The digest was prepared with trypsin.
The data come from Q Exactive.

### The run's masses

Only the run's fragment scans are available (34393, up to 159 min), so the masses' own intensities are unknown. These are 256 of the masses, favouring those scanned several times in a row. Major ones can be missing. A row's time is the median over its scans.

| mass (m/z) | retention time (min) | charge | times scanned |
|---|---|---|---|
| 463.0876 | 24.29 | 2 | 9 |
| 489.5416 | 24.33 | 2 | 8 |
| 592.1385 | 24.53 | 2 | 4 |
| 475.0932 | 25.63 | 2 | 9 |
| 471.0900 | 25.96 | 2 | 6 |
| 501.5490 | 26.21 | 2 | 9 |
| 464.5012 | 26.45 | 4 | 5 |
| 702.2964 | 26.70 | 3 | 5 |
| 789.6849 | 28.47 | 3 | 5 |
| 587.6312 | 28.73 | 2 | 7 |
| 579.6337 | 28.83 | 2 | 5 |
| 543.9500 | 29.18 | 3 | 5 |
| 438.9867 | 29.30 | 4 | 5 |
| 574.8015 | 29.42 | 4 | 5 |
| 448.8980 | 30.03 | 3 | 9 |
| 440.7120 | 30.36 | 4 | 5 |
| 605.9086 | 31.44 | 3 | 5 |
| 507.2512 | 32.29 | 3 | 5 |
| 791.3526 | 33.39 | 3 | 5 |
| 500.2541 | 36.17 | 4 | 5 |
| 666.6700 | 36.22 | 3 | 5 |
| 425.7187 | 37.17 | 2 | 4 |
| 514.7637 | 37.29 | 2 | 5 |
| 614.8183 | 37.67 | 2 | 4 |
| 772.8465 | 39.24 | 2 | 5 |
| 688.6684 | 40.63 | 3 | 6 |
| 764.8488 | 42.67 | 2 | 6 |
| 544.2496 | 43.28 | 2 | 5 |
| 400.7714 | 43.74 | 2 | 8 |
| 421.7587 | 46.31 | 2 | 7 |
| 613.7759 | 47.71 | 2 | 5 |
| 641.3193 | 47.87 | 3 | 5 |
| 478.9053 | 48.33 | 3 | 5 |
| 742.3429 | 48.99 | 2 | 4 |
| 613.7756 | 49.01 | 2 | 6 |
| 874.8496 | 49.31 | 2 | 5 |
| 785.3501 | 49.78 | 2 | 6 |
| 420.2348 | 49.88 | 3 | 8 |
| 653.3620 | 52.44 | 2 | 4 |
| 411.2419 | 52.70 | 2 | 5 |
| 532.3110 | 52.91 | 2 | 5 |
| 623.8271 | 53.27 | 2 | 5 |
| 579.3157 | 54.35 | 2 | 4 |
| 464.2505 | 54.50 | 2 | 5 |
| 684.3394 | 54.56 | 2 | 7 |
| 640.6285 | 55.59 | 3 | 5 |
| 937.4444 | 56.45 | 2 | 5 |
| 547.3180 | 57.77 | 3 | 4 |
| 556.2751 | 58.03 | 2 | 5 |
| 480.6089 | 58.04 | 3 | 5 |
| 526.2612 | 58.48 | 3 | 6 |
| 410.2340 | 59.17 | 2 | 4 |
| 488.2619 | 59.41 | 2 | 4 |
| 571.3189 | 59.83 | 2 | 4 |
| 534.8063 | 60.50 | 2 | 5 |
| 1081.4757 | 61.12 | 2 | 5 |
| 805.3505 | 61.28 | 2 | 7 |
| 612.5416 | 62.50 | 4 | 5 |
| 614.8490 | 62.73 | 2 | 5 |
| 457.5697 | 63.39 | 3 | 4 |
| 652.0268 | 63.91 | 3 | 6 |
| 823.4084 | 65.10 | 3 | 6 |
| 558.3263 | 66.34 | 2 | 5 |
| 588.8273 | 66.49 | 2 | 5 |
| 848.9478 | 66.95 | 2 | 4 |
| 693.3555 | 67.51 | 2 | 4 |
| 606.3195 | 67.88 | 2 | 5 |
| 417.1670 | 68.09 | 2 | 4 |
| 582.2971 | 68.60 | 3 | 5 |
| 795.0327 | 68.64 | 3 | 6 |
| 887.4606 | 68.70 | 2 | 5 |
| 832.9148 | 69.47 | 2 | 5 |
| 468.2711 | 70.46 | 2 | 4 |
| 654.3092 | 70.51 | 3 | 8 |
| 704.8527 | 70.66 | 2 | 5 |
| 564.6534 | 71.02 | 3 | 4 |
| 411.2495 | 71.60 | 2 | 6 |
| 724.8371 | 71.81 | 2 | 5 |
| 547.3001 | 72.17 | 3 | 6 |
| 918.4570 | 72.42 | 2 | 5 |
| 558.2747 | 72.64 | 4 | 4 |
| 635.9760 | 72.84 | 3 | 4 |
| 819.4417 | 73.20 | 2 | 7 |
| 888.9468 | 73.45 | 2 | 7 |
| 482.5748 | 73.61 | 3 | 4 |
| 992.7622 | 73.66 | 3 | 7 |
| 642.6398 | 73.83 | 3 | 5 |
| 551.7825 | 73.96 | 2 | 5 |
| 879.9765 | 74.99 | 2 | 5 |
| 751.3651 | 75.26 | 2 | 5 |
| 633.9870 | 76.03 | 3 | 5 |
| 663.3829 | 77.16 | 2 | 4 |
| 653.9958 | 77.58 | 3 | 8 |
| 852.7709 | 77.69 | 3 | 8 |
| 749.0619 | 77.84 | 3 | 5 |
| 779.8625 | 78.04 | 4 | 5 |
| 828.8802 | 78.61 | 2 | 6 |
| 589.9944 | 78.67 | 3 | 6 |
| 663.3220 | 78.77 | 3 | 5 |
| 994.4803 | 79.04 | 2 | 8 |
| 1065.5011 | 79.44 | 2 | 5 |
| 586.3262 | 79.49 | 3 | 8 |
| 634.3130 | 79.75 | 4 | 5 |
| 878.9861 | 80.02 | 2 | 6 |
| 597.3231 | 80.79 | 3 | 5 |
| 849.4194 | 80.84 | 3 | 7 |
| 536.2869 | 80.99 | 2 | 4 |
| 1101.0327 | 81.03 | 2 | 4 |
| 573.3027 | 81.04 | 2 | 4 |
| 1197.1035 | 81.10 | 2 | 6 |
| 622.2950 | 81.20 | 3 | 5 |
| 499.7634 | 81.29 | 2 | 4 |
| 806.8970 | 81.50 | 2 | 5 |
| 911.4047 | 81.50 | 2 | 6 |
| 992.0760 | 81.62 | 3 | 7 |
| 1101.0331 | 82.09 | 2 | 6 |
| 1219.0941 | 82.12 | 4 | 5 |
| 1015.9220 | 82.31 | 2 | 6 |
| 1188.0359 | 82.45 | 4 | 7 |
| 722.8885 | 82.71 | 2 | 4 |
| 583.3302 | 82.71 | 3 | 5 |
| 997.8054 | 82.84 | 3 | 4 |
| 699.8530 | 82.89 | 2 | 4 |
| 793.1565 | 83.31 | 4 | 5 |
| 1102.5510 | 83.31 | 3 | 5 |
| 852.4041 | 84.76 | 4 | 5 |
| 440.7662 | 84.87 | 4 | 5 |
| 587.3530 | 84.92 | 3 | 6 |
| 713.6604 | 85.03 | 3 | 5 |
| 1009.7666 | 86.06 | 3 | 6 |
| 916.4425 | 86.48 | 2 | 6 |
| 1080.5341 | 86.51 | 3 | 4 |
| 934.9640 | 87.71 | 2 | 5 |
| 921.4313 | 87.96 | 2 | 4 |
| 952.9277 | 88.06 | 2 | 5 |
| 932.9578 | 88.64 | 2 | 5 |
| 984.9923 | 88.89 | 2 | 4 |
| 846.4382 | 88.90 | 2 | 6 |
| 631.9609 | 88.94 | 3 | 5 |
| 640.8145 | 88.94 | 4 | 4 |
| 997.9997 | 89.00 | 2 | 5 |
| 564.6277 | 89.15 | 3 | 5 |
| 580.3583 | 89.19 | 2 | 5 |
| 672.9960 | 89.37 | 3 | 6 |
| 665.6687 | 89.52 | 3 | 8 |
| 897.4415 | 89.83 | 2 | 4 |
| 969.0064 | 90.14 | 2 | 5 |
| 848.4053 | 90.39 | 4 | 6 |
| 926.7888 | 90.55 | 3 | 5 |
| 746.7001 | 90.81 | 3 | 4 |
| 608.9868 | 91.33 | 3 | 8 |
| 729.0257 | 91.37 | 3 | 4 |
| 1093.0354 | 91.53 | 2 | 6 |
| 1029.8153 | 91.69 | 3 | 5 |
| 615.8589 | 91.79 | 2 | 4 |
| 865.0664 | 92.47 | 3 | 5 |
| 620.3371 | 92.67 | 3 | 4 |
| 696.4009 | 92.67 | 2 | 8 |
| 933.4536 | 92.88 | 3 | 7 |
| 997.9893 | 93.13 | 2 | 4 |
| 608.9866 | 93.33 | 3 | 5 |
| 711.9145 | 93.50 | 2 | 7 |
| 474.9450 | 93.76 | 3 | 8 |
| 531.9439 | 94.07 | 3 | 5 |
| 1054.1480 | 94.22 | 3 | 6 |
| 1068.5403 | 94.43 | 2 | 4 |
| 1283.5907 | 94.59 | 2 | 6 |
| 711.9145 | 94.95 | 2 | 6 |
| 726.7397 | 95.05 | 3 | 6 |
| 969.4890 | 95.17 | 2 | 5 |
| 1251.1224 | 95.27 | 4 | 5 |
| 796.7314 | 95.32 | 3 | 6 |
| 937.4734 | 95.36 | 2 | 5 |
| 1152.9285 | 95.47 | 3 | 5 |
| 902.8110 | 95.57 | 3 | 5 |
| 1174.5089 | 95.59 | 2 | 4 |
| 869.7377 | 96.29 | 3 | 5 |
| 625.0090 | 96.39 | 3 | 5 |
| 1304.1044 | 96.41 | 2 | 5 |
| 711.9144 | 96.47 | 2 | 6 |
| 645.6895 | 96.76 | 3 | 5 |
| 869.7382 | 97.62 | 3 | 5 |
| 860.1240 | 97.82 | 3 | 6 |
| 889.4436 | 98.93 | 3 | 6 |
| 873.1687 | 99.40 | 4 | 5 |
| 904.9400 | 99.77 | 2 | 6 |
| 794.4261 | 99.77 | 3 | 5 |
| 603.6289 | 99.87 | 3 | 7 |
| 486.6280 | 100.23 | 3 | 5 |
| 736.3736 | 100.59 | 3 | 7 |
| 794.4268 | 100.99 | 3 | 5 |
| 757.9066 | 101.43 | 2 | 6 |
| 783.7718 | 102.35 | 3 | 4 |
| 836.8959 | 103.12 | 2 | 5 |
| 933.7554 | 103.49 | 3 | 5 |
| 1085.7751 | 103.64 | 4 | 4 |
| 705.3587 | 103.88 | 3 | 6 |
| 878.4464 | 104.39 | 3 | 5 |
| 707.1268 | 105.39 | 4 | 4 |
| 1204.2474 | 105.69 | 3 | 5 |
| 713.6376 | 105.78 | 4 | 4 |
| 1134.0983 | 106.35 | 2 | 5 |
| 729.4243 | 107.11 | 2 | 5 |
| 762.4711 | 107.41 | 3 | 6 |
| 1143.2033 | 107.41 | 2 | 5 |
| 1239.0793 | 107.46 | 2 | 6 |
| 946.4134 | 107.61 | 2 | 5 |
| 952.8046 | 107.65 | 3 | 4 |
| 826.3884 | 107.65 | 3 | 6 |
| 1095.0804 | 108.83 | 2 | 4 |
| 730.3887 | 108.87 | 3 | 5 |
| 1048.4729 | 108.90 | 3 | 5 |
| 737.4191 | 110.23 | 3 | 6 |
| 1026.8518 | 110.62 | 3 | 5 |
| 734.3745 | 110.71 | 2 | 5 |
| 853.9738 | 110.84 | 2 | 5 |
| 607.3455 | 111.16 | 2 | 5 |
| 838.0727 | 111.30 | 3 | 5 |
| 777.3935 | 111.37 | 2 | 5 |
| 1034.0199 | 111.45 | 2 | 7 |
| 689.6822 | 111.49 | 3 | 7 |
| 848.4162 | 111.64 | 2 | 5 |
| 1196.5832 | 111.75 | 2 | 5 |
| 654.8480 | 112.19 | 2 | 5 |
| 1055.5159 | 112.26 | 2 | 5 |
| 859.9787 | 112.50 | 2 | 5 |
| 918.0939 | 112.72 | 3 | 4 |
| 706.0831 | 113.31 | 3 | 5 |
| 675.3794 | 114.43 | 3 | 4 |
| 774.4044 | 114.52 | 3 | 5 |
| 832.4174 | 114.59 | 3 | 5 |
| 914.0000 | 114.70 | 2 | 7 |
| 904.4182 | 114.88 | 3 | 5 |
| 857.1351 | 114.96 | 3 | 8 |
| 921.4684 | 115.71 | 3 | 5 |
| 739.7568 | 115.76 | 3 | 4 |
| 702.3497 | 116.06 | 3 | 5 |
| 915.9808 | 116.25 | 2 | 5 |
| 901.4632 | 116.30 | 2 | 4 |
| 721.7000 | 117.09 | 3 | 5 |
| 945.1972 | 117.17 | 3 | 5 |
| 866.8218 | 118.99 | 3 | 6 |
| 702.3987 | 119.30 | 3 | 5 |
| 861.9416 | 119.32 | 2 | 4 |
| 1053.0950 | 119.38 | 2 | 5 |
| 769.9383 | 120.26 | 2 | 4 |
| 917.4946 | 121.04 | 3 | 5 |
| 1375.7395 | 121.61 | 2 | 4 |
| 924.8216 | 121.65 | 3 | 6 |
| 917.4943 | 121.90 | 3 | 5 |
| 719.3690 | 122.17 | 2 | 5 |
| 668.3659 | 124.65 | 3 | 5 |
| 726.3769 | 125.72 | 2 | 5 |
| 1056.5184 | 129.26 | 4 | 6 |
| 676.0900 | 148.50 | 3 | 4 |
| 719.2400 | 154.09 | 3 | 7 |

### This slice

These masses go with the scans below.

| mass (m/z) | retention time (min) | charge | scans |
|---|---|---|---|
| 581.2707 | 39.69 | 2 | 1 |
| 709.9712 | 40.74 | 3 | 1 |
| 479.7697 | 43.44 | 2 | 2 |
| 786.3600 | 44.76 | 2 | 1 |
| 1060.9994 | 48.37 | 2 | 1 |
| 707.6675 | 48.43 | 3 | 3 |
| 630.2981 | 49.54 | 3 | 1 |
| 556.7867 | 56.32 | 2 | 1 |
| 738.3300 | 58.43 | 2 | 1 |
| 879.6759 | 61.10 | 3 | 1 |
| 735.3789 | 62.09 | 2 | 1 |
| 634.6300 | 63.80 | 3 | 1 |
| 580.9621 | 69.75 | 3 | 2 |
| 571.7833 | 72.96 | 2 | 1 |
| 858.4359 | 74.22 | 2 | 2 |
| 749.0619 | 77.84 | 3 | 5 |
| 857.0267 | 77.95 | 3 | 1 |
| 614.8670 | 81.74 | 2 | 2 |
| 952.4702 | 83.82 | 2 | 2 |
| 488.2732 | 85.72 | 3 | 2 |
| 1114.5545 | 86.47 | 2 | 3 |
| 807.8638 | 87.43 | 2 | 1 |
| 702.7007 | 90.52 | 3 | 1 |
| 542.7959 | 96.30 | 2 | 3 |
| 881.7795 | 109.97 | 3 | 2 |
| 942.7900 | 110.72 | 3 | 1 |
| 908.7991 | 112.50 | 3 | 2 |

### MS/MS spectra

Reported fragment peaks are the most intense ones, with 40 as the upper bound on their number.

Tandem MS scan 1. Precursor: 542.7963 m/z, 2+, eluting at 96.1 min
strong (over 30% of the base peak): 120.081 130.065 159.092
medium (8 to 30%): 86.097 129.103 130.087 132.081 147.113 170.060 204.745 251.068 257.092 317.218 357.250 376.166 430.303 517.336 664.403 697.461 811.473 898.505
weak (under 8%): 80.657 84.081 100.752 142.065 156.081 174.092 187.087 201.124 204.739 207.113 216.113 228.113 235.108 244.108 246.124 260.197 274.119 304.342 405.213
Suggested sequence: WSFFSIGIK
Match confidence: 99%
Alternative assignments: none
Ion assignments: immonium K-NH3 at 84.081 | immonium L/I at 86.097 | immonium F at 120.081 | y1-H2O at 129.103 | y1-NH3 at 130.087 | y1 at 147.113 | immonium W at 159.092 | int SI at 201.124 | int SF-CO at 207.113 | int SF at 235.108 | a2 at 246.124 | y2 at 260.197 | b2 at 274.119 | y3 at 317.218 | int FSIG at 405.213 | y4 at 430.303 | y5 at 517.336 | y6 at 664.403 | y7 at 811.473 | y8 at 898.505

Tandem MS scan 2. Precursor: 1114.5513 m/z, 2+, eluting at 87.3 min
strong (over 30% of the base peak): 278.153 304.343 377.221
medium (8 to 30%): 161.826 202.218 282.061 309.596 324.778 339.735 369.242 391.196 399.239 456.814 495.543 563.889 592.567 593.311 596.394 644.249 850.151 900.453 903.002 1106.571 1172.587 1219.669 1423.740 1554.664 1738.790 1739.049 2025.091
Suggested sequence: KFDQNGDGFITSDELALVMK
Match confidence: 90%
Alternative assignments: none
Ion assignments: y2 at 278.153 | y3 at 377.221 | b3 at 391.196 | y10 at 1106.571 | y11 at 1219.669 | y13 at 1423.740 | b14 at 1554.664 | b16 at 1738.790

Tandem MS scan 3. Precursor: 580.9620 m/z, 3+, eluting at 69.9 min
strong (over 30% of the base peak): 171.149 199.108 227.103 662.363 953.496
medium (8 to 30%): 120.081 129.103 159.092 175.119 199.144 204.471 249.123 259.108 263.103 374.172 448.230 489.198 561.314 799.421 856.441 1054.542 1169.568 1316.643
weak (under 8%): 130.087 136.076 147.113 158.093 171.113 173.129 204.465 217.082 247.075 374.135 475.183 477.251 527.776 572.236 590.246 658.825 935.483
Suggested sequence: VVPEFDTPGHTLSWR
Match confidence: 75%
Alternative assignments: none
Ion assignments: immonium F at 120.081 | y1-NH3 at 158.093 | immonium W at 159.092 | int TP-CO at 171.113 | a2 at 171.149 | y1 at 175.119 | int TP at 199.108 | b2 at 199.144 | int DT at 217.082 | int PE at 227.103 | int FD at 263.103 | int PEF at 374.172 | y3 at 448.230 | y8 2+ at 477.251 | int PEFD at 489.198 | y9 2+ at 527.776 | y4 at 561.314 | int PEFDT at 590.246 | y11 2+ at 658.825 | y5 at 662.363 | y6 at 799.421 | y7 at 856.441 | y8-H2O at 935.483 | y8 at 953.496 | y9 at 1054.542 | y10 at 1169.568 | y11 at 1316.643

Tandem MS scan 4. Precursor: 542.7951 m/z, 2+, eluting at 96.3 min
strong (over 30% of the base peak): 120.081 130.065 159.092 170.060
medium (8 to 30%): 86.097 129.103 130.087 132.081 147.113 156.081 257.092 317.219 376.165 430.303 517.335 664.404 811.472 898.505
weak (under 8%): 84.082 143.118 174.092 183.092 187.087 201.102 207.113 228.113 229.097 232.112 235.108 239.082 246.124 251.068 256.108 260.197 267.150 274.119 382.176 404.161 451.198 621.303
Same precursor as scan 1 and at about the same time. The peaks in common include that scan's y1, y2, y3, y4, y5, y6, y7 and y8.
Suggested sequence: WSFFSIGIK
Match confidence: 99%
Alternative assignments: none
Ion assignments: immonium K-NH3 at 84.082 | immonium L/I at 86.097 | immonium F at 120.081 | y1-H2O at 129.103 | y1-NH3 at 130.087 | y1 at 147.113 | immonium W at 159.092 | int SF-CO at 207.113 | int SF at 235.108 | a2 at 246.124 | b2-H2O at 256.108 | y2 at 260.197 | b2 at 274.119 | y3 at 317.219 | int SFF at 382.176 | y4 at 430.303 | y5 at 517.335 | y6 at 664.404 | y7 at 811.472 | y8 at 898.505

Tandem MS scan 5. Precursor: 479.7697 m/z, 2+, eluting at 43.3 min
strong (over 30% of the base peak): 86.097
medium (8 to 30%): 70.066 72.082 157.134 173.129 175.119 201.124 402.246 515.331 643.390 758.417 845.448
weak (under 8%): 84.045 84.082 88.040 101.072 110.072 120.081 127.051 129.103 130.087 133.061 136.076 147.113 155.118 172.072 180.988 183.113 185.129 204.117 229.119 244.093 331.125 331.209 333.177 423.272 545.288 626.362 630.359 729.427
Suggested sequence: LSDQLAGVR
Match confidence: 99%
Alternative assignments: none
Ion assignments: immonium V at 72.082 | immonium Q-NH3 at 84.045 | immonium L/I at 86.097 | immonium D at 88.040 | immonium Q at 101.072 | int LA-CO at 157.134 | a2 at 173.129 | y1 at 175.119 | b2-H2O at 183.113 | int LA at 185.129 | b2 at 201.124 | int DQ at 244.093 | int SDQ at 331.125 | y3 at 331.209 | y4 at 402.246 | y5 at 515.331 | y6-NH3 at 626.362 | y6 at 643.390 | y7 at 758.417 | y8 at 845.448

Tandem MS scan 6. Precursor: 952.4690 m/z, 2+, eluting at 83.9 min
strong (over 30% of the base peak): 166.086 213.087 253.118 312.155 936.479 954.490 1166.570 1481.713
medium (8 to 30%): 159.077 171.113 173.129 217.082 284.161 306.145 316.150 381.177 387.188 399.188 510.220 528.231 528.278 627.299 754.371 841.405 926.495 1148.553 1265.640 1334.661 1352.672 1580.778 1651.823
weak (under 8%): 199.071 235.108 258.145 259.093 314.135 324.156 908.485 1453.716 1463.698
Suggested sequence: EELRPESLPDVSEVASF
Match confidence: 99%
Alternative assignments: none
Ion assignments: int AS at 159.077 | y1 at 166.086 | int VA at 171.113 | int ES-H2O at 199.071 | int PD at 213.087 | int ES at 217.082 | y2-H2O at 235.108 | y2 at 253.118 | int VAS at 258.145 | b2 at 259.093 | y3-H2O at 306.145 | int PDV at 312.155 | int PES at 314.135 | int VSE at 316.150 | y3 at 324.156 | int SEVA at 387.188 | int PDVS at 399.188 | int PDVSE at 528.231 | b4 at 528.278 | int PDVSEV at 627.299 | b6 at 754.371 | b7 at 841.405 | a8 at 926.495 | b8-H2O at 936.479 | b8 at 954.490 | b10-H2O at 1148.553 | b10 at 1166.570 | b11 at 1265.640 | b12-H2O at 1334.661 | b12 at 1352.672 | a13 at 1453.716 | b13-H2O at 1463.698 | b13 at 1481.713 | b14 at 1580.778 | b15 at 1651.823

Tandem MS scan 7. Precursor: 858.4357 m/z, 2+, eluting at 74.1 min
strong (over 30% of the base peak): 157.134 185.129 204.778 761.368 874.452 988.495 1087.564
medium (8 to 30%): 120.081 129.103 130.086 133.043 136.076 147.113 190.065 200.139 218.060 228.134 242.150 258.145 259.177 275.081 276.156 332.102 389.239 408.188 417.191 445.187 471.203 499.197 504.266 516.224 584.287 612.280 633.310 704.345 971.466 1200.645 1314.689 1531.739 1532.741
Suggested sequence: AIGC[Carbamidomethyl]NIVNIGAEDLEK
Match confidence: 99%
Alternative assignments: none
Ion assignments: y1-H2O at 129.103 | y1-NH3 at 130.086 | immonium C(cam) at 133.043 | y1 at 147.113 | a2 at 157.134 | b2 at 185.129 | int GC[Carbamidomethyl]-CO at 190.065 | int NI-CO at 200.139 | int GC[Carbamidomethyl] at 218.060 | int NI at 228.134 | b3 at 242.150 | y2-H2O at 258.145 | int C[Carbamidomethyl]N at 275.081 | y2 at 276.156 | int GC[Carbamidomethyl]N at 332.102 | y3 at 389.239 | int IGC[Carbamidomethyl]N at 445.187 | b5-NH3 at 499.197 | y4 at 504.266 | b5 at 516.224 | b6-NH3 at 612.280 | y5 at 633.310 | y6 at 704.345 | y7 at 761.368 | y8 at 874.452 | y9-NH3 at 971.466 | y9 at 988.495 | y10 at 1087.564 | y11 at 1200.645 | y12 at 1314.689 | y14 at 1531.739 | y14 13C at 1532.741

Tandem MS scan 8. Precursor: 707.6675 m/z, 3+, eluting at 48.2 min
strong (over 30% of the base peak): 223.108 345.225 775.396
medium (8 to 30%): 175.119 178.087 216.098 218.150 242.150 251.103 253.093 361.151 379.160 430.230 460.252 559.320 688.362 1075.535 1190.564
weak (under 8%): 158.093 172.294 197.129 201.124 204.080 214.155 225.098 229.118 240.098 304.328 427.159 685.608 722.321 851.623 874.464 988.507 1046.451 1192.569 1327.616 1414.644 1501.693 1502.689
Suggested sequence: YSQLQSSHDSNVSEVDGLR
Match confidence: 99%
Alternative assignments: none
Ion assignments: y1-NH3 at 158.093 | y1 at 175.119 | int EV-CO at 201.124 | int QL-CO at 214.155 | int SQ at 216.098 | a2 at 223.108 | int SH at 225.098 | int EV at 229.118 | int QL at 242.150 | b2 at 251.103 | int HD at 253.093 | y3 at 345.225 | b3-H2O at 361.151 | b3 at 379.160 | int SSHD at 427.159 | y4 at 460.252 | y5 at 559.320 | y6 at 688.362 | y7 at 775.396 | y8 at 874.464 | y9 at 988.507 | b9 at 1046.451 | y10 at 1075.535 | y11 at 1190.564 | y12 at 1327.616 | y13 at 1414.644 | y14 at 1501.693 | y14 13C at 1502.689

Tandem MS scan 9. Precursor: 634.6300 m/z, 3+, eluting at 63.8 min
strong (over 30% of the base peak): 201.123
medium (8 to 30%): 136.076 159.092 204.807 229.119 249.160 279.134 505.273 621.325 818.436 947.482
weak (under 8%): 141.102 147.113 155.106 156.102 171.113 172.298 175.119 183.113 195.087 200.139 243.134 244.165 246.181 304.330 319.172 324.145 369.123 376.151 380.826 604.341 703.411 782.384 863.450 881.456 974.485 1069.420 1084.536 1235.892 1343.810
Suggested sequence: DIEDGTWHEDVVSVSGR isolated at M+1
Match confidence: 99%
Alternative assignments: none
Ion assignments: immonium W at 159.092 | y1 at 175.119 | a2 at 201.123 | b2 at 229.119 | int IE at 243.134 | y3 at 319.172 | int WH at 324.145 | y5 at 505.273 | y6 at 604.341 | y7 at 703.411 | y8 at 818.436 | y9 at 947.482 | y10 at 1084.536

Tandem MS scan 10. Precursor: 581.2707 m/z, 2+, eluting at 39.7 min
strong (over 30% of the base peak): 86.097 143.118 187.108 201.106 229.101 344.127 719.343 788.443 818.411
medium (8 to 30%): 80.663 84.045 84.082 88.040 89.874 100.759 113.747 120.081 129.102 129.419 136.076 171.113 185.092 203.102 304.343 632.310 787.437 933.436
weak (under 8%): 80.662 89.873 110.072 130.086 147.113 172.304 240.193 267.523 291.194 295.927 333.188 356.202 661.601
Suggested sequence: not identified

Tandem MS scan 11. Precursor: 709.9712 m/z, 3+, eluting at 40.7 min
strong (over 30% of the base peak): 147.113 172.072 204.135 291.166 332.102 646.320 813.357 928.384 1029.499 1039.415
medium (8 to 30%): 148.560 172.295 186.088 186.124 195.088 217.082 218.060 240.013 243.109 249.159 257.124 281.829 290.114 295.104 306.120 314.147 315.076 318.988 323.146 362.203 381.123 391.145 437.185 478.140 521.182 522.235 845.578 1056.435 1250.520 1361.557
Suggested sequence: AANGC[Carbamidomethyl]YIQGHQN[Deamidated]GSFC[Carbamidomethyl]ASGK
Match confidence: 99%
Alternative assignments: none
Ion assignments: y1 at 147.113 | int NG at 172.072 | int AN at 186.088 | y2-H2O at 186.124 | int GH at 195.088 | y2 at 204.135 | int GC[Carbamidomethyl] at 218.060 | int ANG at 243.109 | b3 at 257.124 | y3 at 291.166 | b4 at 314.147 | int QGH at 323.146 | int NGC[Carbamidomethyl] at 332.102 | y4 at 362.203 | int GC[Carbamidomethyl]Y at 381.123 | int C[Carbamidomethyl]YI at 437.185 | y5 at 522.235 | y8 at 813.357 | y9 at 928.384 | y10-NH3 at 1039.415 | y10 at 1056.435 | y12 at 1250.520 | y13-NH3 at 1361.557

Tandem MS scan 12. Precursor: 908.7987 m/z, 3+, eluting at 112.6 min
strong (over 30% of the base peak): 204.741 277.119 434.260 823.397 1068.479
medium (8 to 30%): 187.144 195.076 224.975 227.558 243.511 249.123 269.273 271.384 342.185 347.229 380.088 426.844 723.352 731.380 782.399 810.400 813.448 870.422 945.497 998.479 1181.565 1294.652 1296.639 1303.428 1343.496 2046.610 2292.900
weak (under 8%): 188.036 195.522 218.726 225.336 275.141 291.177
Suggested sequence: EFLPLMLSQQSGVIINMASC[Carbamidomethyl]ASSIK
Match confidence: 90%
Alternative assignments: none
Ion assignments: a2 at 249.123 | b2 at 277.119 | int PLM at 342.185 | y3 at 347.229 | y4 at 434.260 | b6 at 731.380 | y8 at 823.397 | y10 at 1068.479 | y11 at 1181.565 | y12 at 1294.652

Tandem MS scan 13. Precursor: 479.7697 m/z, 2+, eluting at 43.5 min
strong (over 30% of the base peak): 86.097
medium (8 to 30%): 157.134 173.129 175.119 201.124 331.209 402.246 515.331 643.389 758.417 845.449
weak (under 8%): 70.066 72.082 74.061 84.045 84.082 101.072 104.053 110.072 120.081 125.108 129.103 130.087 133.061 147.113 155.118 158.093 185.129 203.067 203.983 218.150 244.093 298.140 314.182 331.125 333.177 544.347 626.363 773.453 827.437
The same precursor as scan 5 and at about the same time. Recurring here: that scan's b2, y1, y3, y4, y5, y6, y7 and y8.
Suggested sequence: LSDQLAGVR
Match confidence: 99%
Alternative assignments: none
Ion assignments: immonium V at 72.082 | immonium Q-NH3 at 84.045 | immonium L/I at 86.097 | immonium Q at 101.072 | int LA-CO at 157.134 | y1-NH3 at 158.093 | a2 at 173.129 | y1 at 175.119 | int LA at 185.129 | b2 at 201.124 | int SD at 203.067 | int DQ at 244.093 | b3-H2O at 298.140 | y3-NH3 at 314.182 | int SDQ at 331.125 | y3 at 331.209 | y4 at 402.246 | y5 at 515.331 | y6-NH3 at 626.363 | y6 at 643.389 | y7 at 758.417 | y8-H2O at 827.437 | y8 at 845.449

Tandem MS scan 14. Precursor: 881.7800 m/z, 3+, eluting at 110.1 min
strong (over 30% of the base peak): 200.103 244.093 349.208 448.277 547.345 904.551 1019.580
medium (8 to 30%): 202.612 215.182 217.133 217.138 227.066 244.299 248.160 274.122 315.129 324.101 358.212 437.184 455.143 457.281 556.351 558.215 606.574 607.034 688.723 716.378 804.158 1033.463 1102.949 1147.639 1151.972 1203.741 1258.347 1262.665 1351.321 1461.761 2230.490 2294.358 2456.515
Suggested sequence: LMYC[Carbamidomethyl]LWTTIAQDQDPFIVVTTK
Match confidence: 90%
Alternative assignments: none
Ion assignments: int AQ at 200.103 | a2 at 217.138 | int QD at 244.093 | y2 at 248.160 | int C[Carbamidomethyl]L at 274.122 | int AQD at 315.129 | int YC[Carbamidomethyl] at 324.101 | y3 at 349.208 | int PFI at 358.212 | int YC[Carbamidomethyl]L at 437.184 | y4 at 448.277 | int MYC[Carbamidomethyl] at 455.143 | int PFIV at 457.281 | y5 at 547.345 | int PFIVV at 556.351 | y8 at 904.551 | y9 at 1019.580 | y10 at 1147.639 | y11 at 1262.665 | y13 at 1461.761

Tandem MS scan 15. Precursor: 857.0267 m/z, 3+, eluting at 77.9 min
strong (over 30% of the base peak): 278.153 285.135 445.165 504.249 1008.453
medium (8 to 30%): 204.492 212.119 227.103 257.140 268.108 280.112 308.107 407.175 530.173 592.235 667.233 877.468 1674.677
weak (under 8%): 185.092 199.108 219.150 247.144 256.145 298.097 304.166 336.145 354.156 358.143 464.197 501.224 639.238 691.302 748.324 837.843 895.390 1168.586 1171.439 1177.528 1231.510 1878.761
Suggested sequence: FHC[Carbamidomethyl]FVGFPSDDDHPFMEPEMK
Match confidence: 90%
Alternative assignments: none
Ion assignments: int PS at 185.092 | int EP-CO at 199.108 | int FV-CO at 219.150 | int EP at 227.103 | int FV at 247.144 | a2 at 257.140 | y2 at 278.153 | int C[Carbamidomethyl]F-CO at 280.112 | b2 at 285.135 | int HC[Carbamidomethyl] at 298.097 | int FVG at 304.166 | int C[Carbamidomethyl]F at 308.107 | int MEP at 358.143 | int C[Carbamidomethyl]FV at 407.175 | b3 at 445.165 | int C[Carbamidomethyl]FVG at 464.197 | y4 at 504.249 | int PSDDD at 530.173 | b4 at 592.235 | int PSDDDH at 667.233 | b5 at 691.302 | b6 at 748.324 | y14 2+ at 837.843 | b7 at 895.390 | y8 at 1008.453 | y14 at 1674.677 | y16 at 1878.761

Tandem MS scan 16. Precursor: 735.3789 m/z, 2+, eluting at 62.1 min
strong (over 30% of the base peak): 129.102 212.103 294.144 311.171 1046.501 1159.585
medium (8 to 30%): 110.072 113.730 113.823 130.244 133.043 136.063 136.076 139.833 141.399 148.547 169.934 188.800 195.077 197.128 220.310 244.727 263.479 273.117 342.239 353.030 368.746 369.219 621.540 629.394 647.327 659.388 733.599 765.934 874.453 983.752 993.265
Suggested sequence: NPVIGDQVATNWR
Match confidence: 90%
Alternative assignments: none
Ion assignments: b2-NH3 at 195.077 | int PV at 197.128 | b2 at 212.103 | b3-NH3 at 294.144 | b3 at 311.171 | y5 at 647.327 | y7 at 874.453 | y9 at 1046.501 | y10 at 1159.585

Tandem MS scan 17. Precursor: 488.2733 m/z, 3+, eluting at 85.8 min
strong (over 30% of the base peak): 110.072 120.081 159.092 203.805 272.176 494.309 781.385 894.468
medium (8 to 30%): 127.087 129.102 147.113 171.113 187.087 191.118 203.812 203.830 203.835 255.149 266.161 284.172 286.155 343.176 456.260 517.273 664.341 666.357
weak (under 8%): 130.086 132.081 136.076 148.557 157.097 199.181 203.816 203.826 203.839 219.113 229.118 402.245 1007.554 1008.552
Suggested sequence: LGVWILDGDPLHK
Match confidence: 99%
Alternative assignments: none
Ion assignments: immonium H at 110.072 | y1-H2O at 129.102 | y1-NH3 at 130.086 | y1 at 147.113 | int GV at 157.097 | immonium W at 159.092 | b2 at 171.113 | int LD at 229.118 | y2-H2O at 266.161 | y2 at 284.172 | int VW at 286.155 | int GVW at 343.176 | b4 at 456.260 | y4 at 494.309 | y6 at 666.357 | y7 at 781.385 | y8 at 894.468 | y9 at 1007.554 | y9 13C at 1008.552

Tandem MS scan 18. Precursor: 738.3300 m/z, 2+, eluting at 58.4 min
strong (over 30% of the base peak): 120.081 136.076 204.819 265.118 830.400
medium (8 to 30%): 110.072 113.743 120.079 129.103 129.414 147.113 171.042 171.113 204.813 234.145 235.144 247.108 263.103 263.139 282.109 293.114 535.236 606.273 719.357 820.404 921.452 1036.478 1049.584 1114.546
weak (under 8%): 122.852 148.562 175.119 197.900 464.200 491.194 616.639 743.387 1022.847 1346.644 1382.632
Suggested sequence: EYFDTTLAADDSK
Match confidence: 99%
Alternative assignments: none
Ion assignments: immonium F at 120.081 | y1-H2O at 129.103 | immonium Y at 136.076 | y1 at 147.113 | y2 at 234.145 | int FD at 263.103 | a2 at 265.118 | b2 at 293.114 | y4 at 464.200 | y5 at 535.236 | y6 at 606.273 | y7 at 719.357 | y8 at 820.404 | y9 at 921.452 | y10 at 1036.478

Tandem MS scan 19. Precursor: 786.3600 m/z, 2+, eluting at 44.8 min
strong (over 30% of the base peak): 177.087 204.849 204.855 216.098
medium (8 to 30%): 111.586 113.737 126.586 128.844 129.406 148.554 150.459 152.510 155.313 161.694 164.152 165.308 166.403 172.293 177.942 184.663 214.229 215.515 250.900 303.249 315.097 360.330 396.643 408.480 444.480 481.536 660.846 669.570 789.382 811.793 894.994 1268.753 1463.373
Suggested sequence: unassigned

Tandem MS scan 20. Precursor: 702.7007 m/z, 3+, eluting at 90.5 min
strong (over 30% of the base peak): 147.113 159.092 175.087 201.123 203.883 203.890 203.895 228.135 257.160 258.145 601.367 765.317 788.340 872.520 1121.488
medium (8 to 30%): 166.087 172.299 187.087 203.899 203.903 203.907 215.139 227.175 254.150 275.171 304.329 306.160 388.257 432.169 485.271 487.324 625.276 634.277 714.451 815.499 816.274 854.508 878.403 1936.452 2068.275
Suggested sequence: FWYHMLGADIGTLNVIQK
Match confidence: 99%
Alternative assignments: none
Ion assignments: y1 at 147.113 | immonium W at 159.092 | int TL at 215.139 | int LN at 228.135 | y2-H2O at 257.160 | y2-NH3 at 258.145 | y2 at 275.171 | a2 at 306.160 | y3 at 388.257 | int YHM at 432.169 | y4 at 487.324 | y5 at 601.367 | b4 at 634.277 | y6 at 714.451 | b5 at 765.317 | y7 at 815.499 | y8-H2O at 854.508 | y8 at 872.520 | b6 at 878.403 | b9 at 1121.488

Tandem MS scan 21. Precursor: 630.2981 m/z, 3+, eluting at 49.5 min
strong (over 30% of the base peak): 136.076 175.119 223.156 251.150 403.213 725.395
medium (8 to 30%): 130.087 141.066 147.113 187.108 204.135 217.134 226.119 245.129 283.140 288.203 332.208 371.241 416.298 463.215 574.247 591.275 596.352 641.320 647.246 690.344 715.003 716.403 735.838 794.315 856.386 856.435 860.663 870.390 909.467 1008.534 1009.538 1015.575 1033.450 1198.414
Suggested sequence: RITPQEMYNDTHPMR
Match confidence: 99%
Alternative assignments: none
Ion assignments: immonium Y at 136.076 | y1 at 175.119 | int PQ at 226.119 | b3 at 371.241 | y3 at 403.213 | b5 at 596.352 | y5 at 641.320 | b6 at 725.395 | b7 at 856.435 | y7 at 870.390 | y8 at 1033.450

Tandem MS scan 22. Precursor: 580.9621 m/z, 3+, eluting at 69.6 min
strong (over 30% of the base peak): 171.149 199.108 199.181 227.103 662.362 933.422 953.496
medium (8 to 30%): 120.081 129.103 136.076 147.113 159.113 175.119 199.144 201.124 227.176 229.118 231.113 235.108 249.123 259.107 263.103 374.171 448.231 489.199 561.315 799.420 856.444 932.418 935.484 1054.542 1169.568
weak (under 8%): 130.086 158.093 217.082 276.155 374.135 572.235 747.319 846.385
Suggested sequence: VVPEFDTPGHTLSWR
Match confidence: 75%
Alternative assignments: none
Ion assignments: immonium F at 120.081 | y1-NH3 at 158.093 | a2 at 171.149 | y1 at 175.119 | int TP at 199.108 | b2 at 199.144 | int LS at 201.124 | int DT at 217.082 | int PE at 227.103 | int FD-CO at 235.108 | int FD at 263.103 | int PEF at 374.171 | y3 at 448.231 | int PEFD at 489.199 | y4 at 561.315 | y5 at 662.362 | y6 at 799.420 | y7 at 856.444 | y8-H2O at 935.484 | y8 at 953.496 | y9 at 1054.542 | y10 at 1169.568

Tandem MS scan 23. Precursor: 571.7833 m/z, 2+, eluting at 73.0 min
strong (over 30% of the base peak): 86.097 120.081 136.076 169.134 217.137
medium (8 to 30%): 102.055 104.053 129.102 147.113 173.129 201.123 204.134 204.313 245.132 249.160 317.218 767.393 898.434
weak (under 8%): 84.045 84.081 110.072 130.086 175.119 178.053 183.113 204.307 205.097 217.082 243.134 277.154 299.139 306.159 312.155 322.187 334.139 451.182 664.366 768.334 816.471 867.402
Suggested sequence: LMMSFSEIGK
Match confidence: 99%
Alternative assignments: none
Ion assignments: immonium E-H2O at 84.045 | immonium K-NH3 at 84.081 | immonium L/I at 86.097 | immonium E at 102.055 | immonium M at 104.053 | immonium F at 120.081 | y1-H2O at 129.102 | y1-NH3 at 130.086 | y1 at 147.113 | y2 at 204.134 | int SE at 217.082 | a2 at 217.137 | int EI at 243.134 | b2 at 245.132 | y3 at 317.218 | int SFSE at 451.182 | y7 at 767.393 | y8 at 898.434

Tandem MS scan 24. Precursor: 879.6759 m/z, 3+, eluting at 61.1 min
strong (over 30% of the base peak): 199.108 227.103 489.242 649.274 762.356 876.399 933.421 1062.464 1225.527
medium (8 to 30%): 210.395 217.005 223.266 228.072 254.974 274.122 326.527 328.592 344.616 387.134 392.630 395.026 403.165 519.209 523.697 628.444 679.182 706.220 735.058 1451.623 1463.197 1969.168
Suggested sequence: LC[Carbamidomethyl]EC[Carbamidomethyl]NDFSC[Carbamidomethyl]PEYEGNLC[Carbamidomethyl]GGAER
Match confidence: 90%
Alternative assignments: none
Ion assignments: int PE-CO at 199.108 | int PE at 227.103 | b2 at 274.122 | int C[Carbamidomethyl]PE at 387.134 | b3 at 403.165 | y5 at 489.242 | int PEYE at 519.209 | y6 at 649.274 | y7 at 762.356 | y8 at 876.399 | y9 at 933.421 | y10 at 1062.464 | y11 at 1225.527 | y13 at 1451.623

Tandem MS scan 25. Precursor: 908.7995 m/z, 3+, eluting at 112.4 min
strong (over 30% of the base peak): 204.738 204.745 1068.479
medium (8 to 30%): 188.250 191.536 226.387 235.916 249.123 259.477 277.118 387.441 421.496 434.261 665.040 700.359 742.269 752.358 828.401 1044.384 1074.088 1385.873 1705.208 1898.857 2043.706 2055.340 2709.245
The same precursor as scan 12 and at about the same time. The peaks in common include that scan's b2, y4 and y10.
Suggested sequence: EFLPLMLSQQSGVIINMASC[Carbamidomethyl]ASSIK
Match confidence: 60%
Alternative assignments: none
Ion assignments: a2 at 249.123 | b2 at 277.118 | y4 at 434.261 | y7 at 752.358 | y10 at 1068.479

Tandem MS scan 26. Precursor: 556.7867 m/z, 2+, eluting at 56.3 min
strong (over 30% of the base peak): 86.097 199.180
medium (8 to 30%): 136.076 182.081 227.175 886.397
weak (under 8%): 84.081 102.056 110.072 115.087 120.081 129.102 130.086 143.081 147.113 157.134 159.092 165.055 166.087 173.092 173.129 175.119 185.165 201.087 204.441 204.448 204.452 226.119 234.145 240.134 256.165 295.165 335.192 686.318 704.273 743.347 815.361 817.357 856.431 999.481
Suggested sequence: ILAECTFTSK
Match confidence: 99%
Alternative assignments: none
Ion assignments: immonium K-NH3 at 84.081 | immonium L/I at 86.097 | immonium E at 102.056 | immonium F at 120.081 | y1-H2O at 129.102 | y1-NH3 at 130.086 | y1 at 147.113 | int AE-CO at 173.092 | a2 at 199.180 | int AE at 201.087 | b2 at 227.175 | y2 at 234.145 | y3 at 335.192 | y6 at 686.318 | y7 at 815.361 | y8 at 886.397 | y9 at 999.481

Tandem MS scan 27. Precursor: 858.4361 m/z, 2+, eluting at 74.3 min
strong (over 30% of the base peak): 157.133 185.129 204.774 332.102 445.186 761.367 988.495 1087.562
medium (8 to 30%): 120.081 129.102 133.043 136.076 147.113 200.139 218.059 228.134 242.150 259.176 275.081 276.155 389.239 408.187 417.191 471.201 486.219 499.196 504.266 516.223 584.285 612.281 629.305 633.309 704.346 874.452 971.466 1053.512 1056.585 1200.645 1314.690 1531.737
Same precursor as scan 7 and at about the same time. Shared peaks include that scan's y6, y7, y8, y9, y10, y11, y12 and y14.
Suggested sequence: AIGC[Carbamidomethyl]NIVNIGAEDLEK
Match confidence: 99%
Alternative assignments: none
Ion assignments: y1-H2O at 129.102 | immonium C(cam) at 133.043 | y1 at 147.113 | a2 at 157.133 | b2 at 185.129 | int NI-CO at 200.139 | int GC[Carbamidomethyl] at 218.059 | int NI at 228.134 | b3 at 242.150 | int C[Carbamidomethyl]N at 275.081 | y2 at 276.155 | int GC[Carbamidomethyl]N at 332.102 | y3 at 389.239 | int IGC[Carbamidomethyl]N at 445.186 | b5-NH3 at 499.196 | y4 at 504.266 | b5 at 516.223 | b6-NH3 at 612.281 | b6 at 629.305 | y5 at 633.309 | y6 at 704.346 | y7 at 761.367 | y8 at 874.452 | y9-NH3 at 971.466 | y9 at 988.495 | y10 at 1087.562 | y11 at 1200.645 | y12 at 1314.690 | y14 at 1531.737

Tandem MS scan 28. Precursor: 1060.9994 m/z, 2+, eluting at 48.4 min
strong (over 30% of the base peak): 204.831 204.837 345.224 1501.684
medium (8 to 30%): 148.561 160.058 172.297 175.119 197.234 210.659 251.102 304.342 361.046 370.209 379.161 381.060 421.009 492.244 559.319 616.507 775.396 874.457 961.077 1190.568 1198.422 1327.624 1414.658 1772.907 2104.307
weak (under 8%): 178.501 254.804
The same neutral mass as scan 8, at another charge and at about the same time. Shared peaks include that scan's y3, y5, y7, y8, y11, y12, y13 and y14.
Suggested sequence: YSQLQSSHDSNVSEVDGLR
Match confidence: 99%
Alternative assignments: none
Ion assignments: y1 at 175.119 | b2 at 251.102 | y3 at 345.224 | int QLQ at 370.209 | b3 at 379.161 | b4 at 492.244 | y5 at 559.319 | y7 at 775.396 | y8 at 874.457 | y11 at 1190.568 | y12 at 1327.624 | y13 at 1414.658 | y14 at 1501.684

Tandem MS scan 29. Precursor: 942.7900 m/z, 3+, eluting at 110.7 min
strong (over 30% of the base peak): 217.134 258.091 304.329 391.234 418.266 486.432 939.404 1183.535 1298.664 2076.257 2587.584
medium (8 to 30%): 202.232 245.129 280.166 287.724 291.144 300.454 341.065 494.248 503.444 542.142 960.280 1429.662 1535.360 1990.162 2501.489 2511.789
Suggested sequence: DHLTVDEEPFFVLNSDVVC[Carbamidomethyl]AFPFK isolated at M+1
Match confidence: 60%
Alternative assignments: none
Ion assignments: y3 at 391.234 | b8 at 939.404 | b10 at 1183.535 | b12 at 1429.662

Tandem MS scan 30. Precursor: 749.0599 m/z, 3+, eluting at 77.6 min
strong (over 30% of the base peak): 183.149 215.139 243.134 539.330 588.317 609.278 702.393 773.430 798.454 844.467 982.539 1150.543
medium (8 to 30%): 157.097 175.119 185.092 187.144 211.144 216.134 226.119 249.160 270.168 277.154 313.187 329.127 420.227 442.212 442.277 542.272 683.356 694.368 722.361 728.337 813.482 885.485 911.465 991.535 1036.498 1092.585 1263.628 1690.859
Suggested sequence: IYQHPPWNNIPSPLPAC[Carbamidomethyl]IK
Match confidence: 99%
Alternative assignments: none
Ion assignments: a2 at 249.160 | b2 at 277.154 | int PAC[Carbamidomethyl] at 329.127 | y3 at 420.227 | int LPAC[Carbamidomethyl] at 442.212 | b4 at 542.272 | y5 at 588.317 | int PPWNN at 609.278 | int PPWNNI at 722.361 | y7 at 798.454 | y8 at 885.485 | y9 at 982.539 | b8 at 1036.498 | b9 at 1150.543 | b10 at 1263.628

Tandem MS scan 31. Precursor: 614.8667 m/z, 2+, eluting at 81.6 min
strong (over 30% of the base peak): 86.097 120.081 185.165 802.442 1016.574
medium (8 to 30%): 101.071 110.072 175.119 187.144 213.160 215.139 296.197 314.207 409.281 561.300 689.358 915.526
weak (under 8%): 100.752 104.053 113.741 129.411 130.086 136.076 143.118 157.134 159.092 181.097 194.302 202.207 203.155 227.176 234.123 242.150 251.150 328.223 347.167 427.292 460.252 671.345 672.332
Suggested sequence: LVTLLQTLGDR
Match confidence: 99%
Alternative assignments: none
Ion assignments: immonium L/I at 86.097 | immonium Q at 101.071 | y1 at 175.119 | a2 at 185.165 | int TL-CO at 187.144 | b2 at 213.160 | int TL at 215.139 | int LL at 227.176 | int LQ at 242.150 | b3-H2O at 296.197 | b3 at 314.207 | int TLL at 328.223 | y3 at 347.167 | b4-H2O at 409.281 | b4 at 427.292 | y4 at 460.252 | y5 at 561.300 | y6-H2O at 671.345 | y6-NH3 at 672.332 | y6 at 689.358 | y7 at 802.442 | y8 at 915.526 | y9 at 1016.574

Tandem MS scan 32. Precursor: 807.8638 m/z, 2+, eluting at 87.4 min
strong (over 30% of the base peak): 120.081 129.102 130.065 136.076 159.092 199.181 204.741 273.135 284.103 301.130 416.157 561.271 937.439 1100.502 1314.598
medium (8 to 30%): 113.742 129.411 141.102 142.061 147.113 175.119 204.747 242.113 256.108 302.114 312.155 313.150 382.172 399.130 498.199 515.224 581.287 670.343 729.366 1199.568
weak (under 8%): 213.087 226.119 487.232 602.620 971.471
Suggested sequence: NWDVYMPQFVC[Carbamidomethyl]R
Match confidence: 99%
Alternative assignments: none
Ion assignments: immonium F at 120.081 | immonium Y at 136.076 | immonium W at 159.092 | y1 at 175.119 | int PQ at 226.119 | a2 at 273.135 | b2-NH3 at 284.103 | b2 at 301.130 | int WD at 302.114 | b3-NH3 at 399.130 | b3 at 416.157 | a4 at 487.232 | b4-NH3 at 498.199 | b4 at 515.224 | y4 at 581.287 | y7 at 937.439 | y8 at 1100.502 | y9 at 1199.568 | y10 at 1314.598

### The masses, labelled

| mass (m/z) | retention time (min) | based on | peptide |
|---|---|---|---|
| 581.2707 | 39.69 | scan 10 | unassigned |
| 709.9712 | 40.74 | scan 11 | AANGC[Carbamidomethyl]YIQGHQN[Deamidated]GSFC[Carbamidomethyl]ASGK |
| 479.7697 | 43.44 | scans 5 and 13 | LSDQLAGVR |
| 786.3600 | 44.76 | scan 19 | unassigned |
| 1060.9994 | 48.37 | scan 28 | YSQLQSSHDSNVSEVDGLR |
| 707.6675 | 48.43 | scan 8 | YSQLQSSHDSNVSEVDGLR |
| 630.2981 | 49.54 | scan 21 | RITPQEMYNDTHPMR |
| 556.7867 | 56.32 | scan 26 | ILAECTFTSK |
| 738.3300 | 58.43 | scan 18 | EYFDTTLAADDSK |
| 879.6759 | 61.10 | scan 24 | LC[Carbamidomethyl]EC[Carbamidomethyl]NDFSC[Carbamidomethyl]PEYEGNLC[Carbamidomethyl]GGAER |
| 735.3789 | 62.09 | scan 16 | NPVIGDQVATNWR |
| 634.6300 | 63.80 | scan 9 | DIEDGTWHEDVVSVSGR isolated at M+1 |
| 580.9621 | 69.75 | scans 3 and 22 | VVPEFDTPGHTLSWR (uncertain) |
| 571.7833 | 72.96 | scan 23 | LMMSFSEIGK |
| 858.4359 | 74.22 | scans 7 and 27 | AIGC[Carbamidomethyl]NIVNIGAEDLEK |
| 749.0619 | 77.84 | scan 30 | IYQHPPWNNIPSPLPAC[Carbamidomethyl]IK |
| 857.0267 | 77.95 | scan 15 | FHC[Carbamidomethyl]FVGFPSDDDHPFMEPEMK |
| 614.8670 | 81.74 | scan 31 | LVTLLQTLGDR |
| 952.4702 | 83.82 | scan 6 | EELRPESLPDVSEVASF |
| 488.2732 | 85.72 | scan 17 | LGVWILDGDPLHK |
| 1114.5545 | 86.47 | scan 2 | KFDQNGDGFITSDELALVMK |
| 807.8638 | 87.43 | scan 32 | NWDVYMPQFVC[Carbamidomethyl]R |
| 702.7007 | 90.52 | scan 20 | FWYHMLGADIGTLNVIQK |
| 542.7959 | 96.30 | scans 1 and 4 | WSFFSIGIK |
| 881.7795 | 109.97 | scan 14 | LMYC[Carbamidomethyl]LWTTIAQDQDPFIVVTTK |
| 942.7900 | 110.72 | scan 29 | DHLTVDEEPFFVLNSDVVC[Carbamidomethyl]AFPFK isolated at M+1 (uncertain) |
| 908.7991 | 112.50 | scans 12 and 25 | EFLPLMLSQQSGVIINMASC[Carbamidomethyl]ASSIK |